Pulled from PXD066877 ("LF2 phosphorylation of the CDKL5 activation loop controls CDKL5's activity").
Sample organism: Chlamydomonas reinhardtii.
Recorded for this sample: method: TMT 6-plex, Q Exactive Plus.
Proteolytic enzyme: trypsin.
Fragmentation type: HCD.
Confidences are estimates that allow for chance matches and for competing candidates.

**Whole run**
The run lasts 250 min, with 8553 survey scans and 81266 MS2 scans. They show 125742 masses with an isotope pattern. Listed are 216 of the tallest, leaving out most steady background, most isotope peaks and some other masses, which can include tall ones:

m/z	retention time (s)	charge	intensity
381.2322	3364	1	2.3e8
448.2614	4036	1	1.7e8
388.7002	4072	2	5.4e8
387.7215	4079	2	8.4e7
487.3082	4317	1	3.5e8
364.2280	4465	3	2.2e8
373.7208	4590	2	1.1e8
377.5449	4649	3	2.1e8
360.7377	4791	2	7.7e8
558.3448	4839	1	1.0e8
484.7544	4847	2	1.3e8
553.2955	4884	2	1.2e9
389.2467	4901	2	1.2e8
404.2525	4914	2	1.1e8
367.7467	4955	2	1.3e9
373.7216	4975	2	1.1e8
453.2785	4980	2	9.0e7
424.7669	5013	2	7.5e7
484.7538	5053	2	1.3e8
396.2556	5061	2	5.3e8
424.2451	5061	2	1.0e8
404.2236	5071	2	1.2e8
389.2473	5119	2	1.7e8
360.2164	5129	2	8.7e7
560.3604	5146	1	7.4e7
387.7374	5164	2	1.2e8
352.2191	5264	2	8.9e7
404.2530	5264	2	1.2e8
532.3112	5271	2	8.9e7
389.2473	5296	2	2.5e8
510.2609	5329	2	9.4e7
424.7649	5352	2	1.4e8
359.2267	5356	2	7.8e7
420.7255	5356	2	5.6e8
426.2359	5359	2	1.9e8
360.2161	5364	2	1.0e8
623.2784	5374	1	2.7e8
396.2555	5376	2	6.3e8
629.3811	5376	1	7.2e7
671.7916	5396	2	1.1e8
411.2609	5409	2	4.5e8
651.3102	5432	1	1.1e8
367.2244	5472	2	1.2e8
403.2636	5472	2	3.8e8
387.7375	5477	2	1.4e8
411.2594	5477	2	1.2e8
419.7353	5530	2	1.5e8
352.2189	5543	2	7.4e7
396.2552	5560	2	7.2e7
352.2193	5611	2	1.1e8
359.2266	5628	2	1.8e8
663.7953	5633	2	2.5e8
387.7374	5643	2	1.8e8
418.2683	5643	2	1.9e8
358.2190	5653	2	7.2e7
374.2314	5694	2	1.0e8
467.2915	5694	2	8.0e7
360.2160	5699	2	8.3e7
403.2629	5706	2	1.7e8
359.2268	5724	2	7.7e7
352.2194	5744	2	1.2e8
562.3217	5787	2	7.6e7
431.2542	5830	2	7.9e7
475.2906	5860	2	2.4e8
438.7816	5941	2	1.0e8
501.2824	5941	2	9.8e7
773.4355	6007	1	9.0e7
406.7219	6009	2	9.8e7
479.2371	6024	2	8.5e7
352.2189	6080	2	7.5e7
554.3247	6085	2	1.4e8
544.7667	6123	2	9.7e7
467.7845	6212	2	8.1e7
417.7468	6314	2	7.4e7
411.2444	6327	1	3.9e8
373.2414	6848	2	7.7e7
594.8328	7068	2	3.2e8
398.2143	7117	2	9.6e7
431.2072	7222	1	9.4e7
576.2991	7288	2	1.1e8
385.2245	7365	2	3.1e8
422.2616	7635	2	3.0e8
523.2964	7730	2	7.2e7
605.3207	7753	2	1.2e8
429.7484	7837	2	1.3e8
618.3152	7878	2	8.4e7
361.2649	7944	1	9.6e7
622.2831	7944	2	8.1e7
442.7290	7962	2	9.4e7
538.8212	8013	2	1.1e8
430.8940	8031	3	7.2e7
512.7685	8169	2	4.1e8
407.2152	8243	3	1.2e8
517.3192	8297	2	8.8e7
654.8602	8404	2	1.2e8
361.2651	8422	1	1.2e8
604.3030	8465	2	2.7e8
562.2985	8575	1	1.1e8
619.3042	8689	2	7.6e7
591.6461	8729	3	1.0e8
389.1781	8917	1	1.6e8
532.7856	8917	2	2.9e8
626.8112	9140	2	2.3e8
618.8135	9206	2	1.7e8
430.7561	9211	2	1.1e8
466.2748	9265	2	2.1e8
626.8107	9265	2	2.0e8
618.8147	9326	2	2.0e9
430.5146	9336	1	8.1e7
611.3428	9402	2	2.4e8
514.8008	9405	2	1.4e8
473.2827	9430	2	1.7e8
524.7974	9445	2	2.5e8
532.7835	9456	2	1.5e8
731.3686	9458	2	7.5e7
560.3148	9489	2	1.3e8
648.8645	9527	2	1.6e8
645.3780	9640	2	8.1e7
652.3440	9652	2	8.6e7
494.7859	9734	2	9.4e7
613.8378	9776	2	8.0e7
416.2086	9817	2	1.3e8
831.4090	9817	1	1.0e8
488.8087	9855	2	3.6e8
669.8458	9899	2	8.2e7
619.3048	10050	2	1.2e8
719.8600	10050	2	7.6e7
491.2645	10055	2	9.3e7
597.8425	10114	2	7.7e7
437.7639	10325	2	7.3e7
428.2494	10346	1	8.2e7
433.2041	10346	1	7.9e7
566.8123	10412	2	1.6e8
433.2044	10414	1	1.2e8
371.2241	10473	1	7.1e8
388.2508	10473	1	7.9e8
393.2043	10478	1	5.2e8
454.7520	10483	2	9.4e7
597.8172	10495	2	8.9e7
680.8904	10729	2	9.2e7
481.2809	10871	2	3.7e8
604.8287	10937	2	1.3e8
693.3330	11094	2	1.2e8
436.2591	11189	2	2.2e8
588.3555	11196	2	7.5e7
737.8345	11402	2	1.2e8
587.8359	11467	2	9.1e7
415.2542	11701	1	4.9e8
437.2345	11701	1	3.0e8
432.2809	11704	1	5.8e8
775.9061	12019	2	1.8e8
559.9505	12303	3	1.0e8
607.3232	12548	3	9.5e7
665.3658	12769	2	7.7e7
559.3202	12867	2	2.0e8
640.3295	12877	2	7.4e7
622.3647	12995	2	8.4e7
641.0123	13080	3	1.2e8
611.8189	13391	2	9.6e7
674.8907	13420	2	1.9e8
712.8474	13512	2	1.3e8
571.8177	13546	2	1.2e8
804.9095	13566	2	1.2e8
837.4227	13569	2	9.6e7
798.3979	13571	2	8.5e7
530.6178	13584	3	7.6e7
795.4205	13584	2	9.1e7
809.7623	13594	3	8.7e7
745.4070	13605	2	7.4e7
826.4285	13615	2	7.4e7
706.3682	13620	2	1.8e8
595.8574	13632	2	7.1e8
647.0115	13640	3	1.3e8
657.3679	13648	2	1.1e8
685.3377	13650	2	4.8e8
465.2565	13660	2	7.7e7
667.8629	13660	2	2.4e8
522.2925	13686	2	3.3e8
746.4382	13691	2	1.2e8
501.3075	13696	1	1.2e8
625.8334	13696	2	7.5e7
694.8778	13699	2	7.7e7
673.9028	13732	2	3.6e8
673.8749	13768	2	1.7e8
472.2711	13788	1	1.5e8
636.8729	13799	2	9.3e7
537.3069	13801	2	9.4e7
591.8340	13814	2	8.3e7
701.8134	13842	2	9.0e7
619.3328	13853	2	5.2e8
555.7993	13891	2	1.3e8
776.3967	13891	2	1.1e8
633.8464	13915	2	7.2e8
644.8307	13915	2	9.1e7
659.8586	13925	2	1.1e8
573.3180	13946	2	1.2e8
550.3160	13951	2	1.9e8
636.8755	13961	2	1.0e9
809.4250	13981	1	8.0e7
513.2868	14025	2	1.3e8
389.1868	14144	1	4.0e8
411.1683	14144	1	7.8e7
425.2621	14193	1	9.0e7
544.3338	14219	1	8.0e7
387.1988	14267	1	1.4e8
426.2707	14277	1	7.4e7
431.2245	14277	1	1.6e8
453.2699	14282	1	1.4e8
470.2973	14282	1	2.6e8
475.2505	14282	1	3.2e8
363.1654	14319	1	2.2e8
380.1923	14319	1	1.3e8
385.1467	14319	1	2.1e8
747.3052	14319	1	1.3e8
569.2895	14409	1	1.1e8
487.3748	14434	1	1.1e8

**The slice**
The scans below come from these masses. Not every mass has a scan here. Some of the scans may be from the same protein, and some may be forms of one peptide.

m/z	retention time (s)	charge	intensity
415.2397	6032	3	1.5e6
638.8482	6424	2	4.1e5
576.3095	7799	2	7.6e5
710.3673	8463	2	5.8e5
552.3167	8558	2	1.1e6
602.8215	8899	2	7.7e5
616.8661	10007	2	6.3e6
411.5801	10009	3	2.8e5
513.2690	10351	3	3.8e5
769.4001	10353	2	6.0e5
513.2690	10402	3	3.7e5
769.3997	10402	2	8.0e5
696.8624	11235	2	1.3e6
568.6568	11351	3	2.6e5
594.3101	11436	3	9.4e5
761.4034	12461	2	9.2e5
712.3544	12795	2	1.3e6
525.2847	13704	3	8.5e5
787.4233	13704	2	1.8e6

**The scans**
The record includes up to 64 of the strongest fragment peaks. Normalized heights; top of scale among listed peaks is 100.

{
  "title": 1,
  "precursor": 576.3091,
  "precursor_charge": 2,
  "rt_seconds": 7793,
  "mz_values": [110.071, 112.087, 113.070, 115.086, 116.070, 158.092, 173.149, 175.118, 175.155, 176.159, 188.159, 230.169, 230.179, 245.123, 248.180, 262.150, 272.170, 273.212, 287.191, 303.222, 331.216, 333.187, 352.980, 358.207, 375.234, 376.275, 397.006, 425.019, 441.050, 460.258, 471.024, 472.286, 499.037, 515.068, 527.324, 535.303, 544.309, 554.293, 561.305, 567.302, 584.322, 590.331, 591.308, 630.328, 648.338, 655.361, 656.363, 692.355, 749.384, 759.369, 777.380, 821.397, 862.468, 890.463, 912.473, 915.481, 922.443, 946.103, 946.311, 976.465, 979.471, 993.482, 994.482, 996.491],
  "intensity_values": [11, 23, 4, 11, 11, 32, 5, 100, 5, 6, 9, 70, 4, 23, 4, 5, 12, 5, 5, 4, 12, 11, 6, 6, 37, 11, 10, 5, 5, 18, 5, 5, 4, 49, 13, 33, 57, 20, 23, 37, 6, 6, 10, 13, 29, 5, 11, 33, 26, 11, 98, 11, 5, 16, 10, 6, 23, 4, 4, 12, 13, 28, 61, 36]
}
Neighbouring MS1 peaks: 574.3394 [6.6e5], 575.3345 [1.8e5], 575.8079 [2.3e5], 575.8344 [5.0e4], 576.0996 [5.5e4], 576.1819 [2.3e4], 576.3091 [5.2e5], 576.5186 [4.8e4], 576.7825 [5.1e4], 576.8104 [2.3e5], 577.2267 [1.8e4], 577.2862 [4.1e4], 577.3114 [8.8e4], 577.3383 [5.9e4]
Leading candidate: (tmt)-TETSELSR
Conf.: 0.99
Fragment annotation: [(112.087, "immonium R-NH3"), (158.092, "y1-NH3+"), (175.118, "y1+"), (230.169, "intact tag"), (245.123, "y2-NH3+"), (262.150, "y2+"), (303.222, "a1+"), (331.216, "b1+"), (358.207, "y3-NH3+"), (375.234, "y3+"), (460.258, "b2+"), (561.305, "b3+"), (567.302, "parent-H2O++"), (591.308, "y5+"), (630.328, "b4-H2O+"), (648.338, "b4+"), (692.355, "y6+"), (749.384, "a5+"), (759.369, "b5-H2O+"), (777.380, "b5+"), (821.397, "y7+"), (862.468, "a6+"), (890.463, "b6+")]

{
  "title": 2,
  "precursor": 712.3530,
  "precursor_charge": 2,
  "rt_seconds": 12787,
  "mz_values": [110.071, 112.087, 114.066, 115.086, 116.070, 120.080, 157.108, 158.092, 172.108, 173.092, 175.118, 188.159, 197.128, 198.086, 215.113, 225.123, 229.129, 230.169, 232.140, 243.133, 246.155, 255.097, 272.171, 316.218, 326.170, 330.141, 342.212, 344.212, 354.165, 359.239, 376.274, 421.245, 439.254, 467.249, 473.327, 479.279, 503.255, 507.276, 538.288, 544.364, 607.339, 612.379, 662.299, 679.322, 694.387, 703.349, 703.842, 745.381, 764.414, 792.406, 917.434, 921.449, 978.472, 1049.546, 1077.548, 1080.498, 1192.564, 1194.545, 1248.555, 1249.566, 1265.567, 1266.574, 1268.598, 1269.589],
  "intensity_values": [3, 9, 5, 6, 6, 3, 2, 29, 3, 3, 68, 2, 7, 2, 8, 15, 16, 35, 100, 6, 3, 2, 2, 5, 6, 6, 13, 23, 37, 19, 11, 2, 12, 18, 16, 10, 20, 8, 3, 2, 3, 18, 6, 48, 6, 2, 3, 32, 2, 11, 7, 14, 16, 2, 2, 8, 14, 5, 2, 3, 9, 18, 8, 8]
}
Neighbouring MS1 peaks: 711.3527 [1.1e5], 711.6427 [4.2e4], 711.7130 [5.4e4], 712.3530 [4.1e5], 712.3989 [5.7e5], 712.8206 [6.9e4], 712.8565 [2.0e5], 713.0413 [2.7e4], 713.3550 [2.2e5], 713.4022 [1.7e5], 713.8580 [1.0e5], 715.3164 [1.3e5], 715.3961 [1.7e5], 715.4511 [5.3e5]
Leading candidate: (tmt)-NYGDLEGVDGR
Conf.: 0.99
Fragment annotation: [(112.087, "immonium R-NH3"), (157.108, "y1-H2O+"), (158.092, "y1-NH3+"), (175.118, "y1+"), (215.113, "y2-NH3+"), (225.123, "int LE-H2O"), (230.169, "intact tag"), (232.140, "y2+"), (243.133, "int LE"), (316.218, "a1+"), (330.141, "y3-NH3+"), (344.212, "b1+"), (479.279, "a2+"), (503.255, "y5+"), (507.276, "b2+"), (662.299, "b4-NH3+"), (679.322, "b4+"), (703.349, "parent-H2O++"), (703.842, "parent-NH3++"), (745.381, "y7+"), (764.414, "a5+"), (792.406, "b5+"), (917.434, "y9+"), (921.449, "b6+"), (978.472, "b7+"), (1049.546, "a8+"), (1077.548, "b8+"), (1080.498, "y10+"), (1192.564, "b9+")]

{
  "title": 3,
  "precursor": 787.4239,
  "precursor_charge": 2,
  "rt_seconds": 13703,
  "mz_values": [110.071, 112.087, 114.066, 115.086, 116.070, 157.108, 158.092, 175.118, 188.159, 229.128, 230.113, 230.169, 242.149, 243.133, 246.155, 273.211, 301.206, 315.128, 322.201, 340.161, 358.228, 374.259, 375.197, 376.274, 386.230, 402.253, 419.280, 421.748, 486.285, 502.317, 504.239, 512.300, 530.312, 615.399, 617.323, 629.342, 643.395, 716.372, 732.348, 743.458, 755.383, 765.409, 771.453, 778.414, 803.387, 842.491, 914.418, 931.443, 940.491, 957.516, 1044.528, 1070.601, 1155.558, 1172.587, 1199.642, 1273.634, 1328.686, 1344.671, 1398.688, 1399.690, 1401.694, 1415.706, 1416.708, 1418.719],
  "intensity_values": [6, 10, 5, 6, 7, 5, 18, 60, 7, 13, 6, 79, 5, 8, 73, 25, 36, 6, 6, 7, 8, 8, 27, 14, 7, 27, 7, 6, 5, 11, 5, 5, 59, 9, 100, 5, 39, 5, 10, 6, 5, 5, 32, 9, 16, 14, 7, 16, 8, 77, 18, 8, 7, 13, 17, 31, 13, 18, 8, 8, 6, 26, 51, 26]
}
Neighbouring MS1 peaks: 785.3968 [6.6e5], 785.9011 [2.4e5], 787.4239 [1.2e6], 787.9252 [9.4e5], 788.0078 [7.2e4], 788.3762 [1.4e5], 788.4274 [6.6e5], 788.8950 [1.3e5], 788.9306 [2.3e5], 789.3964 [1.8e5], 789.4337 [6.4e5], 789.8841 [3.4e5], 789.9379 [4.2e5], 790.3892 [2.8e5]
Leading candidate: (tmt)-ATQLQADLEEAR
Conf.: 0.99
Fragment annotation: [(112.087, "immonium R-NH3"), (157.108, "y1-H2O+"), (158.092, "y1-NH3+"), (175.118, "y1+"), (229.128, "y2-NH3+"), (230.113, "int TQ"), (230.169, "intact tag"), (242.149, "int QL"), (243.133, "int LE"), (246.155, "y2+"), (273.211, "a1+"), (301.206, "b1+"), (315.128, "int QAD"), (374.259, "a2+"), (375.197, "y3+"), (402.253, "b2+"), (502.317, "a3+"), (504.239, "y4+"), (512.300, "b3-H2O+"), (530.312, "b3+"), (615.399, "a4+"), (617.323, "y5+"), (643.395, "b4+"), (732.348, "y6+"), (743.458, "a5+"), (771.453, "b5+"), (778.414, "parent-H2O++"), (803.387, "y7+"), (842.491, "b6+"), (914.418, "y8-NH3+"), (931.443, "y8+"), (940.491, "b7-NH3+"), (957.516, "b7+"), (1044.528, "y9+"), (1070.601, "b8+"), (1155.558, "y10-NH3+"), (1172.587, "y10+"), (1199.642, "b9+"), (1273.634, "y11+"), (1328.686, "b10+")]

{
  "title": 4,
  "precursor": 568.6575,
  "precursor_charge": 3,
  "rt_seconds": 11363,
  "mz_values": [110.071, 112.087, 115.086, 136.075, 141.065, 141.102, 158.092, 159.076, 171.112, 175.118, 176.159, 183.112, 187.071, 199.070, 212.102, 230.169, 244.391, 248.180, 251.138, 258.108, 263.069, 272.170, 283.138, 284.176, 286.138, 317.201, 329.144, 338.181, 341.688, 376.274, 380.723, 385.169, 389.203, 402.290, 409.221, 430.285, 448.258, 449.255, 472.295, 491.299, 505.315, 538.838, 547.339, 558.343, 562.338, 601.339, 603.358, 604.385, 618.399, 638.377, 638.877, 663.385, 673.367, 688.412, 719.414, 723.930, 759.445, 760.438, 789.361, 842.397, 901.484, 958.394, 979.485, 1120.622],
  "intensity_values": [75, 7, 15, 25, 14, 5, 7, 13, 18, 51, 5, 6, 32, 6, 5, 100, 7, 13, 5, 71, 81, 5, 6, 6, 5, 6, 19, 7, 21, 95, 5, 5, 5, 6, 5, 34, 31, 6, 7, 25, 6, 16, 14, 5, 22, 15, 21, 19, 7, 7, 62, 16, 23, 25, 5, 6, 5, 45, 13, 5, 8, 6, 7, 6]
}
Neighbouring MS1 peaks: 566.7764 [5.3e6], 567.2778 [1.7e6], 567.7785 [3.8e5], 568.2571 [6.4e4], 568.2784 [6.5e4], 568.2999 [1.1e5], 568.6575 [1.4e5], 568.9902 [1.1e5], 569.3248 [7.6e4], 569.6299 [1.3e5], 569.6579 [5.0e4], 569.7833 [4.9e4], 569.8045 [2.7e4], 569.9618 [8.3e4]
Leading candidate: ADAAVAEK(tmt)DLDK(tmt)
Conf.: 0.99
Fragment annotation: [(159.076, "a2+"), (187.071, "b2+"), (230.169, "intact tag"), (258.108, "b3+"), (329.144, "b4+"), (376.274, "y1+"), (491.299, "y2+"), (538.838, "y5++"), (558.343, "int AEK(tmt)"), (603.358, "y6++"), (604.385, "y3+"), (638.877, "y7++"), (673.367, "int AEK(tmt)D"), (688.412, "y8++"), (719.414, "y4+"), (723.930, "y9++"), (759.445, "y10++")]

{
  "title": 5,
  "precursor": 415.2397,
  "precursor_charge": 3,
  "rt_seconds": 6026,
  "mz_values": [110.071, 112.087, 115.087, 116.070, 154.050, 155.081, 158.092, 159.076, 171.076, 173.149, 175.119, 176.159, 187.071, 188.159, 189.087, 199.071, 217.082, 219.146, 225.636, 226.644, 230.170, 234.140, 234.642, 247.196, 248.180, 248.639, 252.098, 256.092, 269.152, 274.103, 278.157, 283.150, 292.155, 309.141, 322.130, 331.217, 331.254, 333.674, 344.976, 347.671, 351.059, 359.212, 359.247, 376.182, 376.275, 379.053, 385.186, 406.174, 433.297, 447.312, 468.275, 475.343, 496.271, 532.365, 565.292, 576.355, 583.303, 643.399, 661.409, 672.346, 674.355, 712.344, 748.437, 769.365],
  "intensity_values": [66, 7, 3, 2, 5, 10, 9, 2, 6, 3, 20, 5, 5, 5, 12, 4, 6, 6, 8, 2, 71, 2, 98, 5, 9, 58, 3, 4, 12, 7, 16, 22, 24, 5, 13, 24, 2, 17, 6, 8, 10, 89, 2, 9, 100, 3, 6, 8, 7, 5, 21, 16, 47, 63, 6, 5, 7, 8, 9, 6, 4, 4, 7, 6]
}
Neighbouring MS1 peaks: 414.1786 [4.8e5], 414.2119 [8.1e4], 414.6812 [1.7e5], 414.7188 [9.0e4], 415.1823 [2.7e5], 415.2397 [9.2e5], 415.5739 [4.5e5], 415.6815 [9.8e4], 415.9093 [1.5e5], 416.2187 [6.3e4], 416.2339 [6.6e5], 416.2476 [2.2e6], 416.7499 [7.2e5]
Leading candidate: (tmt)-EHSEGVK(tmt)
Conf.: 0.99
Fragment annotation: [(110.071, "immonium H"), (159.076, "int EG-CO"), (187.071, "int EG"), (189.087, "int SE-CO"), (199.071, "int SE-H2O"), (217.082, "int SE"), (230.170, "intact tag"), (248.639, "b2++"), (256.092, "int SEG-H2O"), (274.103, "int SEG"), (283.150, "b3-H2O++"), (292.155, "b3++"), (331.217, "a1+"), (347.671, "b4-H2O++"), (359.212, "b1+"), (359.247, "y1-NH3+"), (376.182, "b5-H2O++"), (376.275, "y1+"), (385.186, "b5++"), (468.275, "a2+"), (475.343, "y2+"), (496.271, "b2+"), (532.365, "y3+"), (565.292, "b3-H2O+"), (583.303, "b3+"), (643.399, "y4-H2O+"), (661.409, "y4+"), (712.344, "b4+"), (748.437, "y5+"), (769.365, "b5+")]

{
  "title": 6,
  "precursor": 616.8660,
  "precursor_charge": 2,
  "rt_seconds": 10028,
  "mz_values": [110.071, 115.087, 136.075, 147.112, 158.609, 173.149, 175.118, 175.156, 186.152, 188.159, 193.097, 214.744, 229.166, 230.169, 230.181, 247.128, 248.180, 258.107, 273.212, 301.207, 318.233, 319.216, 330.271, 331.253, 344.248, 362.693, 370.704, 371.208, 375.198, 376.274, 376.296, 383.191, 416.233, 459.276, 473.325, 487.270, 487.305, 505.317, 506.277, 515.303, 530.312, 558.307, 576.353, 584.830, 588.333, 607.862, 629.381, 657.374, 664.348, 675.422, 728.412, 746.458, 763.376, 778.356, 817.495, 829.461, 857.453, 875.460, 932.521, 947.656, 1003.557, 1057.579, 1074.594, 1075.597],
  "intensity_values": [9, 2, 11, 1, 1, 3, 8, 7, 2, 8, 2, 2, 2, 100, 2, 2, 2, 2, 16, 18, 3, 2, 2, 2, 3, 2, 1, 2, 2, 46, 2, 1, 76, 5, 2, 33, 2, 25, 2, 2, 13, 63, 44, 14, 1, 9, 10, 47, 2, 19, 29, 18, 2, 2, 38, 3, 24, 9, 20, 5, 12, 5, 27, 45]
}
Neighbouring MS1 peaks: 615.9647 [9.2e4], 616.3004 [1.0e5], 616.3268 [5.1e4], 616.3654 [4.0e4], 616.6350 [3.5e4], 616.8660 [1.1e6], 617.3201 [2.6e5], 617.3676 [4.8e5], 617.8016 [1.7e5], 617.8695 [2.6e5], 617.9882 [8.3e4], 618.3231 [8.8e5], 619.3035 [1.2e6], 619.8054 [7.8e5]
Leading candidate: (tmt)-ADAAVAEK(tmt)
Conf.: 0.99
Fragment annotation: [(230.169, "intact tag"), (258.107, "int DAA"), (273.212, "a1+"), (301.207, "b1+"), (376.274, "y1+"), (416.233, "b2+"), (459.276, "a3+"), (487.270, "b3+"), (487.305, "y2-H2O+"), (505.317, "y2+"), (530.312, "a4+"), (558.307, "b4+"), (576.353, "y3+"), (607.862, "parent-H2O++"), (629.381, "a5+"), (657.374, "b5+"), (675.422, "y4+"), (728.412, "b6+"), (746.458, "y5+"), (817.495, "y6+"), (829.461, "a7+"), (857.453, "b7+"), (932.521, "y7+")]

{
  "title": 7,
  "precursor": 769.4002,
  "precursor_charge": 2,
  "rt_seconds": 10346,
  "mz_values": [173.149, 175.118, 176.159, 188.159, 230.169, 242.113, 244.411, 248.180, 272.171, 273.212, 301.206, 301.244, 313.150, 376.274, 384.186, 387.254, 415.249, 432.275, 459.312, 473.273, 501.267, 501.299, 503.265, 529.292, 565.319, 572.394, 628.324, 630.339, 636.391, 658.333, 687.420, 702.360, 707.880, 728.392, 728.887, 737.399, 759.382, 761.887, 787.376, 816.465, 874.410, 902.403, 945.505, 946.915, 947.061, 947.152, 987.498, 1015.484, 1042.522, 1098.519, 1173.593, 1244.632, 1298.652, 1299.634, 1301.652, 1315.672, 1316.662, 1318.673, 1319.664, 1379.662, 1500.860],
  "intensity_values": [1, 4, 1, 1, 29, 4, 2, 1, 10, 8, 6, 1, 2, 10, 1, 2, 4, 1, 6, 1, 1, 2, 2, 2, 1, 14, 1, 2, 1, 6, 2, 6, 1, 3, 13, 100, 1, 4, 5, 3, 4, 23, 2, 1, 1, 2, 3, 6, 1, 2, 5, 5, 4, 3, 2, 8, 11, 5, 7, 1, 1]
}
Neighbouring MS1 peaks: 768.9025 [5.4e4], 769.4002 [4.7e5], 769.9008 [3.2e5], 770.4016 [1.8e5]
Leading candidate: (tmt)-ANNEEDLM(ox)K(tmt)
Conf.: 0.99
Fragment annotation: [(230.169, "intact tag"), (273.212, "a1+"), (301.206, "b1+"), (376.274, "y1+"), (387.254, "a2+"), (415.249, "b2+"), (459.312, "y2-CH4SO+"), (501.299, "a3+"), (529.292, "b3+"), (572.394, "y3-CH4SO+"), (630.339, "a4+"), (636.391, "y3+"), (658.333, "b4+"), (687.420, "y4-CH4SO+"), (737.399, "parent-CH4SO++"), (759.382, "a5+"), (787.376, "b5+"), (816.465, "y5-CH4SO+"), (874.410, "a6+"), (902.403, "b6+"), (945.505, "y6-CH4SO+"), (987.498, "a7+"), (1015.484, "b7+"), (1098.519, "b8-CH4SO+"), (1173.593, "y8-CH4SO+")]

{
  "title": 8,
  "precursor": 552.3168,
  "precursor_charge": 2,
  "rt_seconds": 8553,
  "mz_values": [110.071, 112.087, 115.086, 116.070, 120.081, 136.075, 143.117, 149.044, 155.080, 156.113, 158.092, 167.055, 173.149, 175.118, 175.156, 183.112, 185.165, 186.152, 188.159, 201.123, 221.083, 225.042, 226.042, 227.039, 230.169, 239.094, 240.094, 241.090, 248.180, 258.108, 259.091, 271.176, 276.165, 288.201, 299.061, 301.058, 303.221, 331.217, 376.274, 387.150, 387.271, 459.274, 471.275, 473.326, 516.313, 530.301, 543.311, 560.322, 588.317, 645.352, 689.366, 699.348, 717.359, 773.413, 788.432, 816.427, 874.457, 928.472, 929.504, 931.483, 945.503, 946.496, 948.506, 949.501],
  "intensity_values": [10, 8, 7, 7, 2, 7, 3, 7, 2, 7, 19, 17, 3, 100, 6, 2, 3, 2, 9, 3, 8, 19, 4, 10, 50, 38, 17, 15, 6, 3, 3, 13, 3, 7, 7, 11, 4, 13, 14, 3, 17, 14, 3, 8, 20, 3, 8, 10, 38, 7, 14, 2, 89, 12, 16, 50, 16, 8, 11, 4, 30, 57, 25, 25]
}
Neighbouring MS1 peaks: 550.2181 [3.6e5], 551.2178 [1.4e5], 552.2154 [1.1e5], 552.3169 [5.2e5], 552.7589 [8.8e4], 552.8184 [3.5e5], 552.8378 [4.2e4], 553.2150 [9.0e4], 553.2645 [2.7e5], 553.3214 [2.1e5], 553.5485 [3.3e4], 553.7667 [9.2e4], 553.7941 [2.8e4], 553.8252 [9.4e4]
Leading candidate: (tmt)-TQEEVIR
Conf.: 0.99
Fragment annotation: [(112.087, "immonium R-NH3"), (158.092, "y1-NH3+"), (175.118, "y1+"), (230.169, "intact tag"), (258.108, "int QE"), (259.091, "int EE"), (271.176, "y2-NH3+"), (288.201, "y2+"), (303.221, "a1+"), (331.217, "b1+"), (387.150, "int QEE"), (387.271, "y3+"), (459.274, "b2+"), (516.313, "y4+"), (543.311, "parent-H2O++"), (560.322, "a3+"), (588.317, "b3+"), (645.352, "y5+"), (689.366, "a4+"), (699.348, "b4-H2O+"), (717.359, "b4+"), (773.413, "y6+"), (788.432, "a5+"), (816.427, "b5+"), (929.504, "b6+")]

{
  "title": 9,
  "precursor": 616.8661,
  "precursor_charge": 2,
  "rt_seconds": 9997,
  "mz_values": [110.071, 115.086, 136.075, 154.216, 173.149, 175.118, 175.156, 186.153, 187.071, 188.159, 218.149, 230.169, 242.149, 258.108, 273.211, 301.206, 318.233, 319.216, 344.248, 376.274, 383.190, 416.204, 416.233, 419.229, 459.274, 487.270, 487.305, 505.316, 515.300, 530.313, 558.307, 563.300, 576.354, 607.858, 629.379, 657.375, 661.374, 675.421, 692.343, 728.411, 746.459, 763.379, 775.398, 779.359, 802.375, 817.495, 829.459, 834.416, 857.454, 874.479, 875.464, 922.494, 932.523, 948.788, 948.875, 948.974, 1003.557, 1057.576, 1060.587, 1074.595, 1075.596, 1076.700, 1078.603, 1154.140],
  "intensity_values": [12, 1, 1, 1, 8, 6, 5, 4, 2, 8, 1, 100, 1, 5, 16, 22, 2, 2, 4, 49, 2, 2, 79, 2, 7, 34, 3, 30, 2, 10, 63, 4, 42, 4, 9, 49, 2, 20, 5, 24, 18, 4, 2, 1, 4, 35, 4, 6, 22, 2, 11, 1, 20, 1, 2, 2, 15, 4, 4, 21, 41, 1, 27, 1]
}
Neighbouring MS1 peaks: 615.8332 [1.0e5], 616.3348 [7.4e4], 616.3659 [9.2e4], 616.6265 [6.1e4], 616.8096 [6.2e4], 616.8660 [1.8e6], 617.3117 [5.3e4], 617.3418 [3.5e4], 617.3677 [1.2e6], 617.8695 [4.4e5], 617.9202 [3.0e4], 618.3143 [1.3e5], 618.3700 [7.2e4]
The same precursor as scan 6. Recurring here: scan 6's b7+, y1+, y2+, y3+, y4+, y5+, y6+ and y7+.
Leading candidate: (tmt)-ADAAVAEK(tmt)
Conf.: 0.99
Fragment annotation: [(187.071, "int DA"), (230.169, "intact tag"), (242.149, "int AAV"), (258.108, "int DAA"), (273.211, "a1+"), (301.206, "b1+"), (376.274, "y1+"), (416.233, "b2+"), (459.274, "a3+"), (487.270, "b3+"), (487.305, "y2-H2O+"), (505.316, "y2+"), (530.313, "a4+"), (558.307, "b4+"), (576.354, "y3+"), (607.858, "parent-H2O++"), (629.379, "a5+"), (657.375, "b5+"), (675.421, "y4+"), (728.411, "b6+"), (746.459, "y5+"), (817.495, "y6+"), (829.459, "a7+"), (857.454, "b7+"), (932.523, "y7+")]

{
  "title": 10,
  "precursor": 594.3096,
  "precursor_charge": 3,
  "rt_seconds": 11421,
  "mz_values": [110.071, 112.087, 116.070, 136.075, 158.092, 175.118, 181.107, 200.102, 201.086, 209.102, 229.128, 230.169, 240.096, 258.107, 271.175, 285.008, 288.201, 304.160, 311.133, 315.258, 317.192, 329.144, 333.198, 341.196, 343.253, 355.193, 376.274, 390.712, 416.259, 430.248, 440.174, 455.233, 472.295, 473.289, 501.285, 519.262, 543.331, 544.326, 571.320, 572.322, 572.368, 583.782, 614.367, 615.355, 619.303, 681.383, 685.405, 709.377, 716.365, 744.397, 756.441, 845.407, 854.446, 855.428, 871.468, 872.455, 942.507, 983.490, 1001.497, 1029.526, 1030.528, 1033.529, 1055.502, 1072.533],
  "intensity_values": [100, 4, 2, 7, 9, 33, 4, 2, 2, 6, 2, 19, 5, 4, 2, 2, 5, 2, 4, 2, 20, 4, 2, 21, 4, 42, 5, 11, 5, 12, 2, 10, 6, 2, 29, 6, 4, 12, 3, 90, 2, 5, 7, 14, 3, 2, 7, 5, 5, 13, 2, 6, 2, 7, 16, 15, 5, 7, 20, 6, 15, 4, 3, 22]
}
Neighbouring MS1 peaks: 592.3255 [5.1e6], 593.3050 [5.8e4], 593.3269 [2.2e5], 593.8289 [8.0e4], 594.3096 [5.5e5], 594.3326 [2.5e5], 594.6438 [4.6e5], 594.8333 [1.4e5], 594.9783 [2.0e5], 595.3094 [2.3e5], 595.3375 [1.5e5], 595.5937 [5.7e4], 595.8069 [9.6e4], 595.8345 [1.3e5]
Leading candidate: (tmt)-AEAAHAEQEAQQLR
Conf.: 0.99
Fragment annotation: [(110.071, "immonium H"), (112.087, "immonium R-NH3"), (158.092, "y1-NH3+"), (175.118, "y1+"), (181.107, "int AH-CO"), (200.102, "int AQ"), (201.086, "int EA"), (209.102, "int AH"), (230.169, "intact tag"), (240.096, "int EQ-H2O"), (258.107, "int EQ"), (271.175, "y2-NH3+"), (288.201, "y2+"), (311.133, "int AEQ-H2O"), (329.144, "int AEQ"), (355.193, "b5++"), (390.712, "b6++"), (416.259, "y3+"), (430.248, "b2+"), (455.233, "b7++"), (473.289, "a3+"), (501.285, "b3+"), (519.262, "b8++"), (544.326, "a4+"), (572.322, "b4+"), (583.782, "b9++"), (615.355, "y5+"), (619.303, "b10++"), (681.383, "a5+"), (709.377, "b5+"), (744.397, "y6+"), (854.446, "y7-H2O+"), (855.428, "y7-NH3+"), (872.455, "y7+"), (983.490, "y8-H2O+"), (1001.497, "y8+"), (1055.502, "y9-NH3+"), (1072.533, "y9+")]
Likely interfering peptide: (tmt)-LEAAAADAAR, 2+, precursor 594.33. Ions: y3+ 317.192, b2+ 472.295, b3+ 543.331, b4+ 614.367, b5+ 685.405, y8+ 716.365, b6+ 756.441, y9+ 845.407, b7+ 871.468, b8+ 942.507

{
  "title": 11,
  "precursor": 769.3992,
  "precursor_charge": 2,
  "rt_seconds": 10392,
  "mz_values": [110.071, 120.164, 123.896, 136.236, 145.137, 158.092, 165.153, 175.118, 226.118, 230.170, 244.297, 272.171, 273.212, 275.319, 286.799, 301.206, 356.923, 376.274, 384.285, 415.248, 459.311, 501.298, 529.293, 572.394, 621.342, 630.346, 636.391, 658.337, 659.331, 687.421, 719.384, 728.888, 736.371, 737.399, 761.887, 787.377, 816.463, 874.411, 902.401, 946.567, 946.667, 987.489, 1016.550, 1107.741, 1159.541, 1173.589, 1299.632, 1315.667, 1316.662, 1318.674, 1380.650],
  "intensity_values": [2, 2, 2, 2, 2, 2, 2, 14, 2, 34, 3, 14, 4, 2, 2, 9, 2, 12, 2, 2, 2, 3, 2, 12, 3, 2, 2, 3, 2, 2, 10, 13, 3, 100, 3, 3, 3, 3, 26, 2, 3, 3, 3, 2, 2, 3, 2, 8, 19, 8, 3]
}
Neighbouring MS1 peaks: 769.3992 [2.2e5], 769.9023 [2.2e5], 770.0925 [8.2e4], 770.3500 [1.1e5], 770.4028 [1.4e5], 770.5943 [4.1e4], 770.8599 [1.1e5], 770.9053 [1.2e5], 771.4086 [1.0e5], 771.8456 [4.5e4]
Same precursor as scan 7. The peaks in common include scan 7's b1+, b2+, b3+, b4+, b5+, b6+, y1+ and y3+.
Leading candidate: (tmt)-ANNEEDLM(ox)K(tmt)
Conf.: 0.99
Fragment annotation: [(230.170, "intact tag"), (273.212, "a1+"), (301.206, "b1+"), (376.274, "y1+"), (415.248, "b2+"), (459.311, "y2-CH4SO+"), (501.298, "a3+"), (529.293, "b3+"), (572.394, "y3-CH4SO+"), (636.391, "y3+"), (658.337, "b4+"), (687.421, "y4-CH4SO+"), (737.399, "parent-CH4SO++"), (787.377, "b5+"), (816.463, "y5-CH4SO+"), (874.411, "a6+"), (902.401, "b6+"), (1173.589, "y8-CH4SO+")]

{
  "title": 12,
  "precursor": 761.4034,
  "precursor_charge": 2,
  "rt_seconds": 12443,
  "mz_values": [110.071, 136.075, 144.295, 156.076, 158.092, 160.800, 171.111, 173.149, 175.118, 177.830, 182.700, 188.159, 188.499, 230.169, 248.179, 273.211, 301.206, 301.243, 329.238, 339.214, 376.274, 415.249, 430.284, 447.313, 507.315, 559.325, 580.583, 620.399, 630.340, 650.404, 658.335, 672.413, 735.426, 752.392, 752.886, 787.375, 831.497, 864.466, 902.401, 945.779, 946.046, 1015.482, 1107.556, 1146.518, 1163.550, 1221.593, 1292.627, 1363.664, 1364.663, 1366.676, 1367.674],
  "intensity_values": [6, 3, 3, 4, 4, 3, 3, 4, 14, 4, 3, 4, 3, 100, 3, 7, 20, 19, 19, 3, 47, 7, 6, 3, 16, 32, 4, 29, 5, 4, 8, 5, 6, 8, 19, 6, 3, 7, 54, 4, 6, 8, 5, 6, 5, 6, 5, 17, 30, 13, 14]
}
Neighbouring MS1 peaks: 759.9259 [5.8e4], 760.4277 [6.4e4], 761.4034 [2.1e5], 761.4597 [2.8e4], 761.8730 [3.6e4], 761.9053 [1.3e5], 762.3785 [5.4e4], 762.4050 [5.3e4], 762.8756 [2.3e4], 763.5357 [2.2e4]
Relative to scan 11, this peptide measures about 15.99 Da lighter. Shared peaks include that scan's b1+, b2+, b4+, b5+, b6+ and y1+. Shifted by that mass: that scan's y3+ to 620.399.
Leading candidate: (tmt)-ANNEEDLMK(tmt)
Conf.: 0.99
Fragment annotation: [(230.169, "intact tag"), (273.211, "a1+"), (301.206, "b1+"), (376.274, "y1+"), (415.249, "b2+"), (507.315, "y2+"), (620.399, "y3+"), (630.340, "a4+"), (658.335, "b4+"), (735.426, "y4+"), (752.392, "parent-H2O++"), (752.886, "parent-NH3++"), (787.375, "b5+"), (864.466, "y5+"), (902.401, "b6+"), (1015.482, "b7+"), (1107.556, "y7+"), (1146.518, "b8+"), (1221.593, "y8+")]

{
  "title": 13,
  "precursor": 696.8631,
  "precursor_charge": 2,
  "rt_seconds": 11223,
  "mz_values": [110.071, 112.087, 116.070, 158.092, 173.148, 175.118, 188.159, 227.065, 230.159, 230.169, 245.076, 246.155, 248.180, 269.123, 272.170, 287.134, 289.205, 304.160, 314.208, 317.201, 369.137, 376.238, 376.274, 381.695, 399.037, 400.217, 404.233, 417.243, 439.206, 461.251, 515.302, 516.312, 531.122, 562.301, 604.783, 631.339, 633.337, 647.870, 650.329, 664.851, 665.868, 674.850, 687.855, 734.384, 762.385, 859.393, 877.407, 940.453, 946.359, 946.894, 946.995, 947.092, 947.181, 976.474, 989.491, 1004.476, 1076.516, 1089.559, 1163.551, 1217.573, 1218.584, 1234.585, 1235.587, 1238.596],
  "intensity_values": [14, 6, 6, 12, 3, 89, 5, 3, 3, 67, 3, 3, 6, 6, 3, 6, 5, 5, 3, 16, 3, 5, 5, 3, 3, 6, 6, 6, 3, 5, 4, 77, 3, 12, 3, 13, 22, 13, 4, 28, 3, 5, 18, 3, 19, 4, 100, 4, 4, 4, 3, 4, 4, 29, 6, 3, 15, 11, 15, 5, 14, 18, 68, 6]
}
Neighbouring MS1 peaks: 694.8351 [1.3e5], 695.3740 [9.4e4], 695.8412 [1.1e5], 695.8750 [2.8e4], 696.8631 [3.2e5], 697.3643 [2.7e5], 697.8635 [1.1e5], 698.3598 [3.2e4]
Leading candidate: (tmt)-SSGTAEDVLER
Conf.: 0.99
Fragment annotation: [(112.087, "immonium R-NH3"), (158.092, "y1-NH3+"), (175.118, "y1+"), (227.065, "int ED-H2O"), (230.169, "intact tag"), (245.076, "int ED"), (287.134, "y2-NH3+"), (289.205, "a1+"), (304.160, "y2+"), (317.201, "b1+"), (376.238, "a2+"), (400.217, "y3-NH3+"), (404.233, "b2+"), (417.243, "y3+"), (461.251, "b3+"), (516.312, "y4+"), (562.301, "b4+"), (631.339, "y5+"), (633.337, "b5+"), (687.855, "parent-H2O++"), (734.384, "a6+"), (762.385, "b6+"), (859.393, "b7-H2O+"), (877.407, "b7+"), (976.474, "b8+"), (989.491, "y9+"), (1076.516, "y10+"), (1089.559, "b9+")]

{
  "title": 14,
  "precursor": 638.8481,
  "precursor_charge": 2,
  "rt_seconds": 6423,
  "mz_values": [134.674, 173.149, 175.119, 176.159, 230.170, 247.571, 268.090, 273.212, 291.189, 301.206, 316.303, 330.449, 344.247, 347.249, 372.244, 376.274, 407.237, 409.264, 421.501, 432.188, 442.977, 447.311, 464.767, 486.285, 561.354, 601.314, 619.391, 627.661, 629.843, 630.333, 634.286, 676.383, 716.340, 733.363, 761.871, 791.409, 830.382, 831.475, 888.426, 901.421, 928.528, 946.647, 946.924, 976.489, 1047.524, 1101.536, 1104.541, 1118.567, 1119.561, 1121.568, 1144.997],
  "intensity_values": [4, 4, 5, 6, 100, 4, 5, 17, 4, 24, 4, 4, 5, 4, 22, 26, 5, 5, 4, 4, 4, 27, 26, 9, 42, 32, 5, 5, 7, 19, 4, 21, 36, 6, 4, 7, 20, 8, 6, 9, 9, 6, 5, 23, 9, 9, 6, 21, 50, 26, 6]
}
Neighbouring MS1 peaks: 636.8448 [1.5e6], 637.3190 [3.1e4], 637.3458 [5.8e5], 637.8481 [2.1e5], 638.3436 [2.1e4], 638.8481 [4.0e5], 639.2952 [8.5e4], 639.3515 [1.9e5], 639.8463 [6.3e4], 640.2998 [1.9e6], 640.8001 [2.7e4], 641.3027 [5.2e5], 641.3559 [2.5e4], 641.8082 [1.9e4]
Leading candidate: (tmt)-AANDDNAK(tmt)
Conf.: 0.99
Fragment annotation: [(230.170, "intact tag"), (273.212, "a1+"), (301.206, "b1+"), (344.247, "a2+"), (372.244, "b2+"), (376.274, "y1+"), (447.311, "y2+"), (486.285, "b3+"), (561.354, "y3+"), (601.314, "b4+"), (629.843, "parent-H2O++"), (630.333, "parent-NH3++"), (676.383, "y4+"), (716.340, "b5+"), (791.409, "y5+"), (830.382, "b6+"), (888.426, "y6-NH3+"), (901.421, "b7+"), (976.489, "y7+")]

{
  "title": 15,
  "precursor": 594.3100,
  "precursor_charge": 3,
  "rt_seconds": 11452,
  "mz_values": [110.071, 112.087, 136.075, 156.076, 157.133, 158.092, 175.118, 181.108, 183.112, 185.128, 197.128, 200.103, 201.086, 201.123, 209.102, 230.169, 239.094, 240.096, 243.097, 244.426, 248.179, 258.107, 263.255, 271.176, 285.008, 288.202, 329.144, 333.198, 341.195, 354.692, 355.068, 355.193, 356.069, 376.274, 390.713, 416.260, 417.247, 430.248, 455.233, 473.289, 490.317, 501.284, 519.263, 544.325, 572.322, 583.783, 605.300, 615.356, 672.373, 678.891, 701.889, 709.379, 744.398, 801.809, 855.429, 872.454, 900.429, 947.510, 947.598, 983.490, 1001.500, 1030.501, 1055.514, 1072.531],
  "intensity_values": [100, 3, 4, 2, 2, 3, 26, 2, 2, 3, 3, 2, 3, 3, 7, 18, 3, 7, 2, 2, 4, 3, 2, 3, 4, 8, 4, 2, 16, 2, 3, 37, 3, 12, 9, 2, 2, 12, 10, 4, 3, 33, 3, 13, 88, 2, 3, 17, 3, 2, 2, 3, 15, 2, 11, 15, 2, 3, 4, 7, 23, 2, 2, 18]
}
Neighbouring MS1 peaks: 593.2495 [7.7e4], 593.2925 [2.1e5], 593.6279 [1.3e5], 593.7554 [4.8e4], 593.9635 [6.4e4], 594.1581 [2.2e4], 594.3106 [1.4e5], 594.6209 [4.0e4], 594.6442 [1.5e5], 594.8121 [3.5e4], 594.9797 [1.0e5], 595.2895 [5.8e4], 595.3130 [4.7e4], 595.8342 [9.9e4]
The same precursor as scan 10. Recurring here: scan 10's y1+, y2+, y3+, y5+, y6+, y7+, y8+ and y9+.
Leading candidate: (tmt)-AEAAHAEQEAQQLR
Conf.: 0.99
Fragment annotation: [(110.071, "immonium H"), (112.087, "immonium R-NH3"), (158.092, "y1-NH3+"), (175.118, "y1+"), (181.108, "int AH-CO"), (200.103, "int AQ"), (201.086, "int EA"), (209.102, "int AH"), (230.169, "intact tag"), (240.096, "int EQ-H2O"), (258.107, "int EQ"), (271.176, "y2-NH3+"), (288.202, "y2+"), (329.144, "int AEQ"), (355.193, "b5++"), (390.713, "b6++"), (416.260, "y3+"), (430.248, "b2+"), (455.233, "b7++"), (473.289, "a3+"), (501.284, "b3+"), (519.263, "b8++"), (544.325, "a4+"), (572.322, "b4+"), (583.783, "b9++"), (605.300, "y10++"), (615.356, "y5+"), (709.379, "b5+"), (744.398, "y6+"), (855.429, "y7-NH3+"), (872.454, "y7+"), (983.490, "y8-H2O+"), (1001.500, "y8+"), (1055.514, "y9-NH3+"), (1072.531, "y9+")]

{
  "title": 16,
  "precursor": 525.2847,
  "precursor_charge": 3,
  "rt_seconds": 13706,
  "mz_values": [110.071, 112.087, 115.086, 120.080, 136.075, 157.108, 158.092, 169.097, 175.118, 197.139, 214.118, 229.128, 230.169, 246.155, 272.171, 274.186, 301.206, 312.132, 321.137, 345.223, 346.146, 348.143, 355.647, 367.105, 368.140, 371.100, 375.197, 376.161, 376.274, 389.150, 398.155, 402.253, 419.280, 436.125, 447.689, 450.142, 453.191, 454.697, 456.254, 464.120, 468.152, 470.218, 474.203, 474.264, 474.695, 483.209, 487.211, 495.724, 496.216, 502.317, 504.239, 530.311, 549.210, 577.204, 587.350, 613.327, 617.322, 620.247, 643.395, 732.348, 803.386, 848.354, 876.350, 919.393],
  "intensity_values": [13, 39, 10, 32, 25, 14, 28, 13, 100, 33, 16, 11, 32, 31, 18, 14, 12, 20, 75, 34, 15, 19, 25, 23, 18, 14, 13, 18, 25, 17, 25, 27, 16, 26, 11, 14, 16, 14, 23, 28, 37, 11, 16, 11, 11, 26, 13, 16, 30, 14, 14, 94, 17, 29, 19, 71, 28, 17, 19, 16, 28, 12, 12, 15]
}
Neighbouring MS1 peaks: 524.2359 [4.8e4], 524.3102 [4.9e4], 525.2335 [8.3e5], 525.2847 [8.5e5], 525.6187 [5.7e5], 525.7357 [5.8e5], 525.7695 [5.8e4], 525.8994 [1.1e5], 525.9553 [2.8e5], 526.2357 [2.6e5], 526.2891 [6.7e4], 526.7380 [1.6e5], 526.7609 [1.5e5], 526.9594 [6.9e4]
The same neutral mass as scan 3, at another charge and at about the same time. Recurring here: scan 3's b4+, y1+, y2+, y3+, y4+, y5+, y6+ and y7+.
Leading candidate: (tmt)-ATQLQADLEEAR
Conf.: 0.99
Fragment annotation: [(112.087, "immonium R-NH3"), (157.108, "y1-H2O+"), (158.092, "y1-NH3+"), (175.118, "y1+"), (229.128, "y2-NH3+"), (230.169, "intact tag"), (246.155, "y2+"), (301.206, "b1+"), (375.197, "y3+"), (402.253, "b2+"), (487.211, "y4-NH3+"), (502.317, "a3+"), (504.239, "y4+"), (530.311, "b3+"), (617.322, "y5+"), (643.395, "b4+"), (732.348, "y6+"), (803.386, "y7+")]

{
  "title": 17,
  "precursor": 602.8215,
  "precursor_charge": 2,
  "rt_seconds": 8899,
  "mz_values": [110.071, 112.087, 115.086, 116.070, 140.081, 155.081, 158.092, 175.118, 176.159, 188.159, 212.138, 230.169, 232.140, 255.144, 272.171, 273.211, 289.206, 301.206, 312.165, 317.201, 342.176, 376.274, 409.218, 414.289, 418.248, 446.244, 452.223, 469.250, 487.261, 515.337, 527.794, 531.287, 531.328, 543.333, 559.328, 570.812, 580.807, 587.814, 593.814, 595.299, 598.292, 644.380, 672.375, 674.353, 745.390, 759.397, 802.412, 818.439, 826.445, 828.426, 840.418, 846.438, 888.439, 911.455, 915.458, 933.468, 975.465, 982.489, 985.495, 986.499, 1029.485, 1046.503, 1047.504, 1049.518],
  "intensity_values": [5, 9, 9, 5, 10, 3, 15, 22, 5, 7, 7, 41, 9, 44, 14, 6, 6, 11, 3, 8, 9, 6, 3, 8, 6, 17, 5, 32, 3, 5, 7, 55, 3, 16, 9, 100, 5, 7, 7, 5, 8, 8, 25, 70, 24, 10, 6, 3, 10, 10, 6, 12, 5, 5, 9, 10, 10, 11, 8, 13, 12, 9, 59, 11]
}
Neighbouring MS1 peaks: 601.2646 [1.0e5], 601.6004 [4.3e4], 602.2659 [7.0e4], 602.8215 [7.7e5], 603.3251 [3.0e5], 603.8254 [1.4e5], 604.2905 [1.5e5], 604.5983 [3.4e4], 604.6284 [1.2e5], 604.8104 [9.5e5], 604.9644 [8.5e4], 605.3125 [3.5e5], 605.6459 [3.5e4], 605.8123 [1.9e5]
Leading candidate: (tmt)-SELDATSPR
Conf.: 0.99
Fragment annotation: [(112.087, "immonium R-NH3"), (158.092, "y1-NH3+"), (175.118, "y1+"), (230.169, "intact tag"), (255.144, "y2-NH3+"), (272.171, "y2+"), (289.206, "a1+"), (317.201, "b1+"), (342.176, "y3-NH3+"), (418.248, "a2+"), (446.244, "b2+"), (531.287, "y5+"), (531.328, "a3+"), (559.328, "b3+"), (593.814, "parent-H2O++"), (674.353, "b4+"), (745.390, "b5+"), (759.397, "y7+"), (818.439, "a6+"), (828.426, "b6-H2O+"), (846.438, "b6+"), (888.439, "y8+"), (915.458, "b7-H2O+"), (933.468, "b7+")]

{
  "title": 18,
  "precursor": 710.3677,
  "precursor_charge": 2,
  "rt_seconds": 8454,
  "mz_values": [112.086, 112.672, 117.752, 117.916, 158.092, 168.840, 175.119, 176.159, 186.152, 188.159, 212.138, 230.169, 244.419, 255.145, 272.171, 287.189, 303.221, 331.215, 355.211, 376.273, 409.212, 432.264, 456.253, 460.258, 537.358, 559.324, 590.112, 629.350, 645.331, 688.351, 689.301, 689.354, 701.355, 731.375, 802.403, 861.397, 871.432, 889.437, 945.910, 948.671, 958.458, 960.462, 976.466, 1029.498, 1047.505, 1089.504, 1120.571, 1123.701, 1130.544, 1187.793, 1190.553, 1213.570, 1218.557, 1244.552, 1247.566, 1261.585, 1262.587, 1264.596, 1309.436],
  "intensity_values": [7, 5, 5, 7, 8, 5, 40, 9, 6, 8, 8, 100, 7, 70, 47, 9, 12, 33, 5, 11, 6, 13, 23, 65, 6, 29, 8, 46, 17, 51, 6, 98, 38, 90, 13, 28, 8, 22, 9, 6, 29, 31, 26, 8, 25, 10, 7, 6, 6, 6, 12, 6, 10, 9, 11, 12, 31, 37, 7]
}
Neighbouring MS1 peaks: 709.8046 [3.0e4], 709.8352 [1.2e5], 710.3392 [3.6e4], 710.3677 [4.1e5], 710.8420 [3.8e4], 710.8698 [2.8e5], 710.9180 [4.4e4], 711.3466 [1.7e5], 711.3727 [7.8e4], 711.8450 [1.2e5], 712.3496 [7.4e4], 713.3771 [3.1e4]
Leading candidate: (tmt)-TEVGDASSATPR
Conf.: 0.99
Fragment annotation: [(112.086, "immonium R-NH3"), (158.092, "y1-NH3+"), (175.119, "y1+"), (230.169, "intact tag"), (255.145, "y2-NH3+"), (272.171, "y2+"), (303.221, "a1+"), (331.215, "b1+"), (355.211, "y3-H2O+"), (432.264, "a2+"), (460.258, "b2+"), (559.324, "b3+"), (689.354, "y7+"), (701.355, "parent-H2O++"), (731.375, "b5+"), (802.403, "b6+"), (861.397, "y9+"), (871.432, "b7-H2O+"), (889.437, "b7+"), (958.458, "b8-H2O+"), (960.462, "y10+"), (976.466, "b8+"), (1029.498, "b9-H2O+"), (1047.505, "b9+"), (1089.504, "y11+"), (1130.544, "b10-H2O+")]

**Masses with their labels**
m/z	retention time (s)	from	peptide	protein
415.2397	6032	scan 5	(tmt)-EHSEGVK(tmt)	glutamine--tRNA ligase (A0A2K3CXL9)
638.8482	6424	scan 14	(tmt)-AANDDNAK(tmt)	C2 domain-containing protein (A0A2K3DM86)
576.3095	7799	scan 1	(tmt)-TETSELSR	C2 domain-containing protein (A0A2K3DM86)
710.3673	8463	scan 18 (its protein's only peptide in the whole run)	(tmt)-TEVGDASSATPR	EF-hand domain-containing protein (A0A2K3E7M1) (rests on one peptide)
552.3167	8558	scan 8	(tmt)-TQEEVIR	C2 domain-containing protein (A0A2K3DM86)
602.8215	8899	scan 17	(tmt)-SELDATSPR	glutamine--tRNA ligase (A0A2K3CXL9)
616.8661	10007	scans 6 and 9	(tmt)-ADAAVAEK(tmt)	Uncharacterized protein (A0A2K3CX87)
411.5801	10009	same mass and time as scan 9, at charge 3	(tmt)-ADAAVAEK(tmt)	Uncharacterized protein (A0A2K3CX87)
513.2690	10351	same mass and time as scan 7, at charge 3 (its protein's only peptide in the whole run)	(tmt)-ANNEEDLM(ox)K(tmt)	ATP-grasp domain-containing protein (A0A2K3D0I5) (rests on one peptide)
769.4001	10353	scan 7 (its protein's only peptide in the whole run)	(tmt)-ANNEEDLM(ox)K(tmt)	ATP-grasp domain-containing protein (A0A2K3D0I5) (rests on one peptide)
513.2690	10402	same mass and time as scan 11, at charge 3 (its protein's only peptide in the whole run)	(tmt)-ANNEEDLM(ox)K(tmt)	ATP-grasp domain-containing protein (A0A2K3D0I5) (rests on one peptide)
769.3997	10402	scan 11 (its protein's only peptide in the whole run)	(tmt)-ANNEEDLM(ox)K(tmt)	ATP-grasp domain-containing protein (A0A2K3D0I5) (rests on one peptide)
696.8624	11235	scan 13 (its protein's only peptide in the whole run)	(tmt)-SSGTAEDVLER	Uncharacterized protein (A0A2K3E099) (rests on one peptide)
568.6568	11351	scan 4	ADAAVAEK(tmt)DLDK(tmt)	Uncharacterized protein (A0A2K3CX87)
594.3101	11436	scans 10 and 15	(tmt)-AEAAHAEQEAQQLR	C2 domain-containing protein (A0A2K3DM86)
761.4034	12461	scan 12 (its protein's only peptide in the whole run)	(tmt)-ANNEEDLMK(tmt)	ATP-grasp domain-containing protein (A0A2K3D0I5) (rests on one peptide)
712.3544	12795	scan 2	(tmt)-NYGDLEGVDGR	C2 domain-containing protein (A0A2K3DM86)
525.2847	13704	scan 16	(tmt)-ATQLQADLEEAR	C2 domain-containing protein (A0A2K3DM86)
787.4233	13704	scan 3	(tmt)-ATQLQADLEEAR	C2 domain-containing protein (A0A2K3DM86)

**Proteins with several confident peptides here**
- Scans 1, 2, 3, 8, 10, 14, 15 and 16: 6 peptides of C2 domain-containing protein (CHLRE_06g254850v5, A0A2K3DM86). These scans cover residues 60-67, 756-763, 847-857, 867-873, 929-942 and 991-1002 of its 1374 residues.
- Scans 4, 6 and 9: 2 peptides of Uncharacterized protein (CHLRE_14g611100v5, A0A2K3CX87). These scans cover residues 137-148 of its 479 residues.
- Scans 5 and 17: 2 peptides of glutamine--tRNA ligase (CHLRE_14g614900v5, A0A2K3CXL9). These scans cover residues 581-589 and 621-627 of its 806 residues.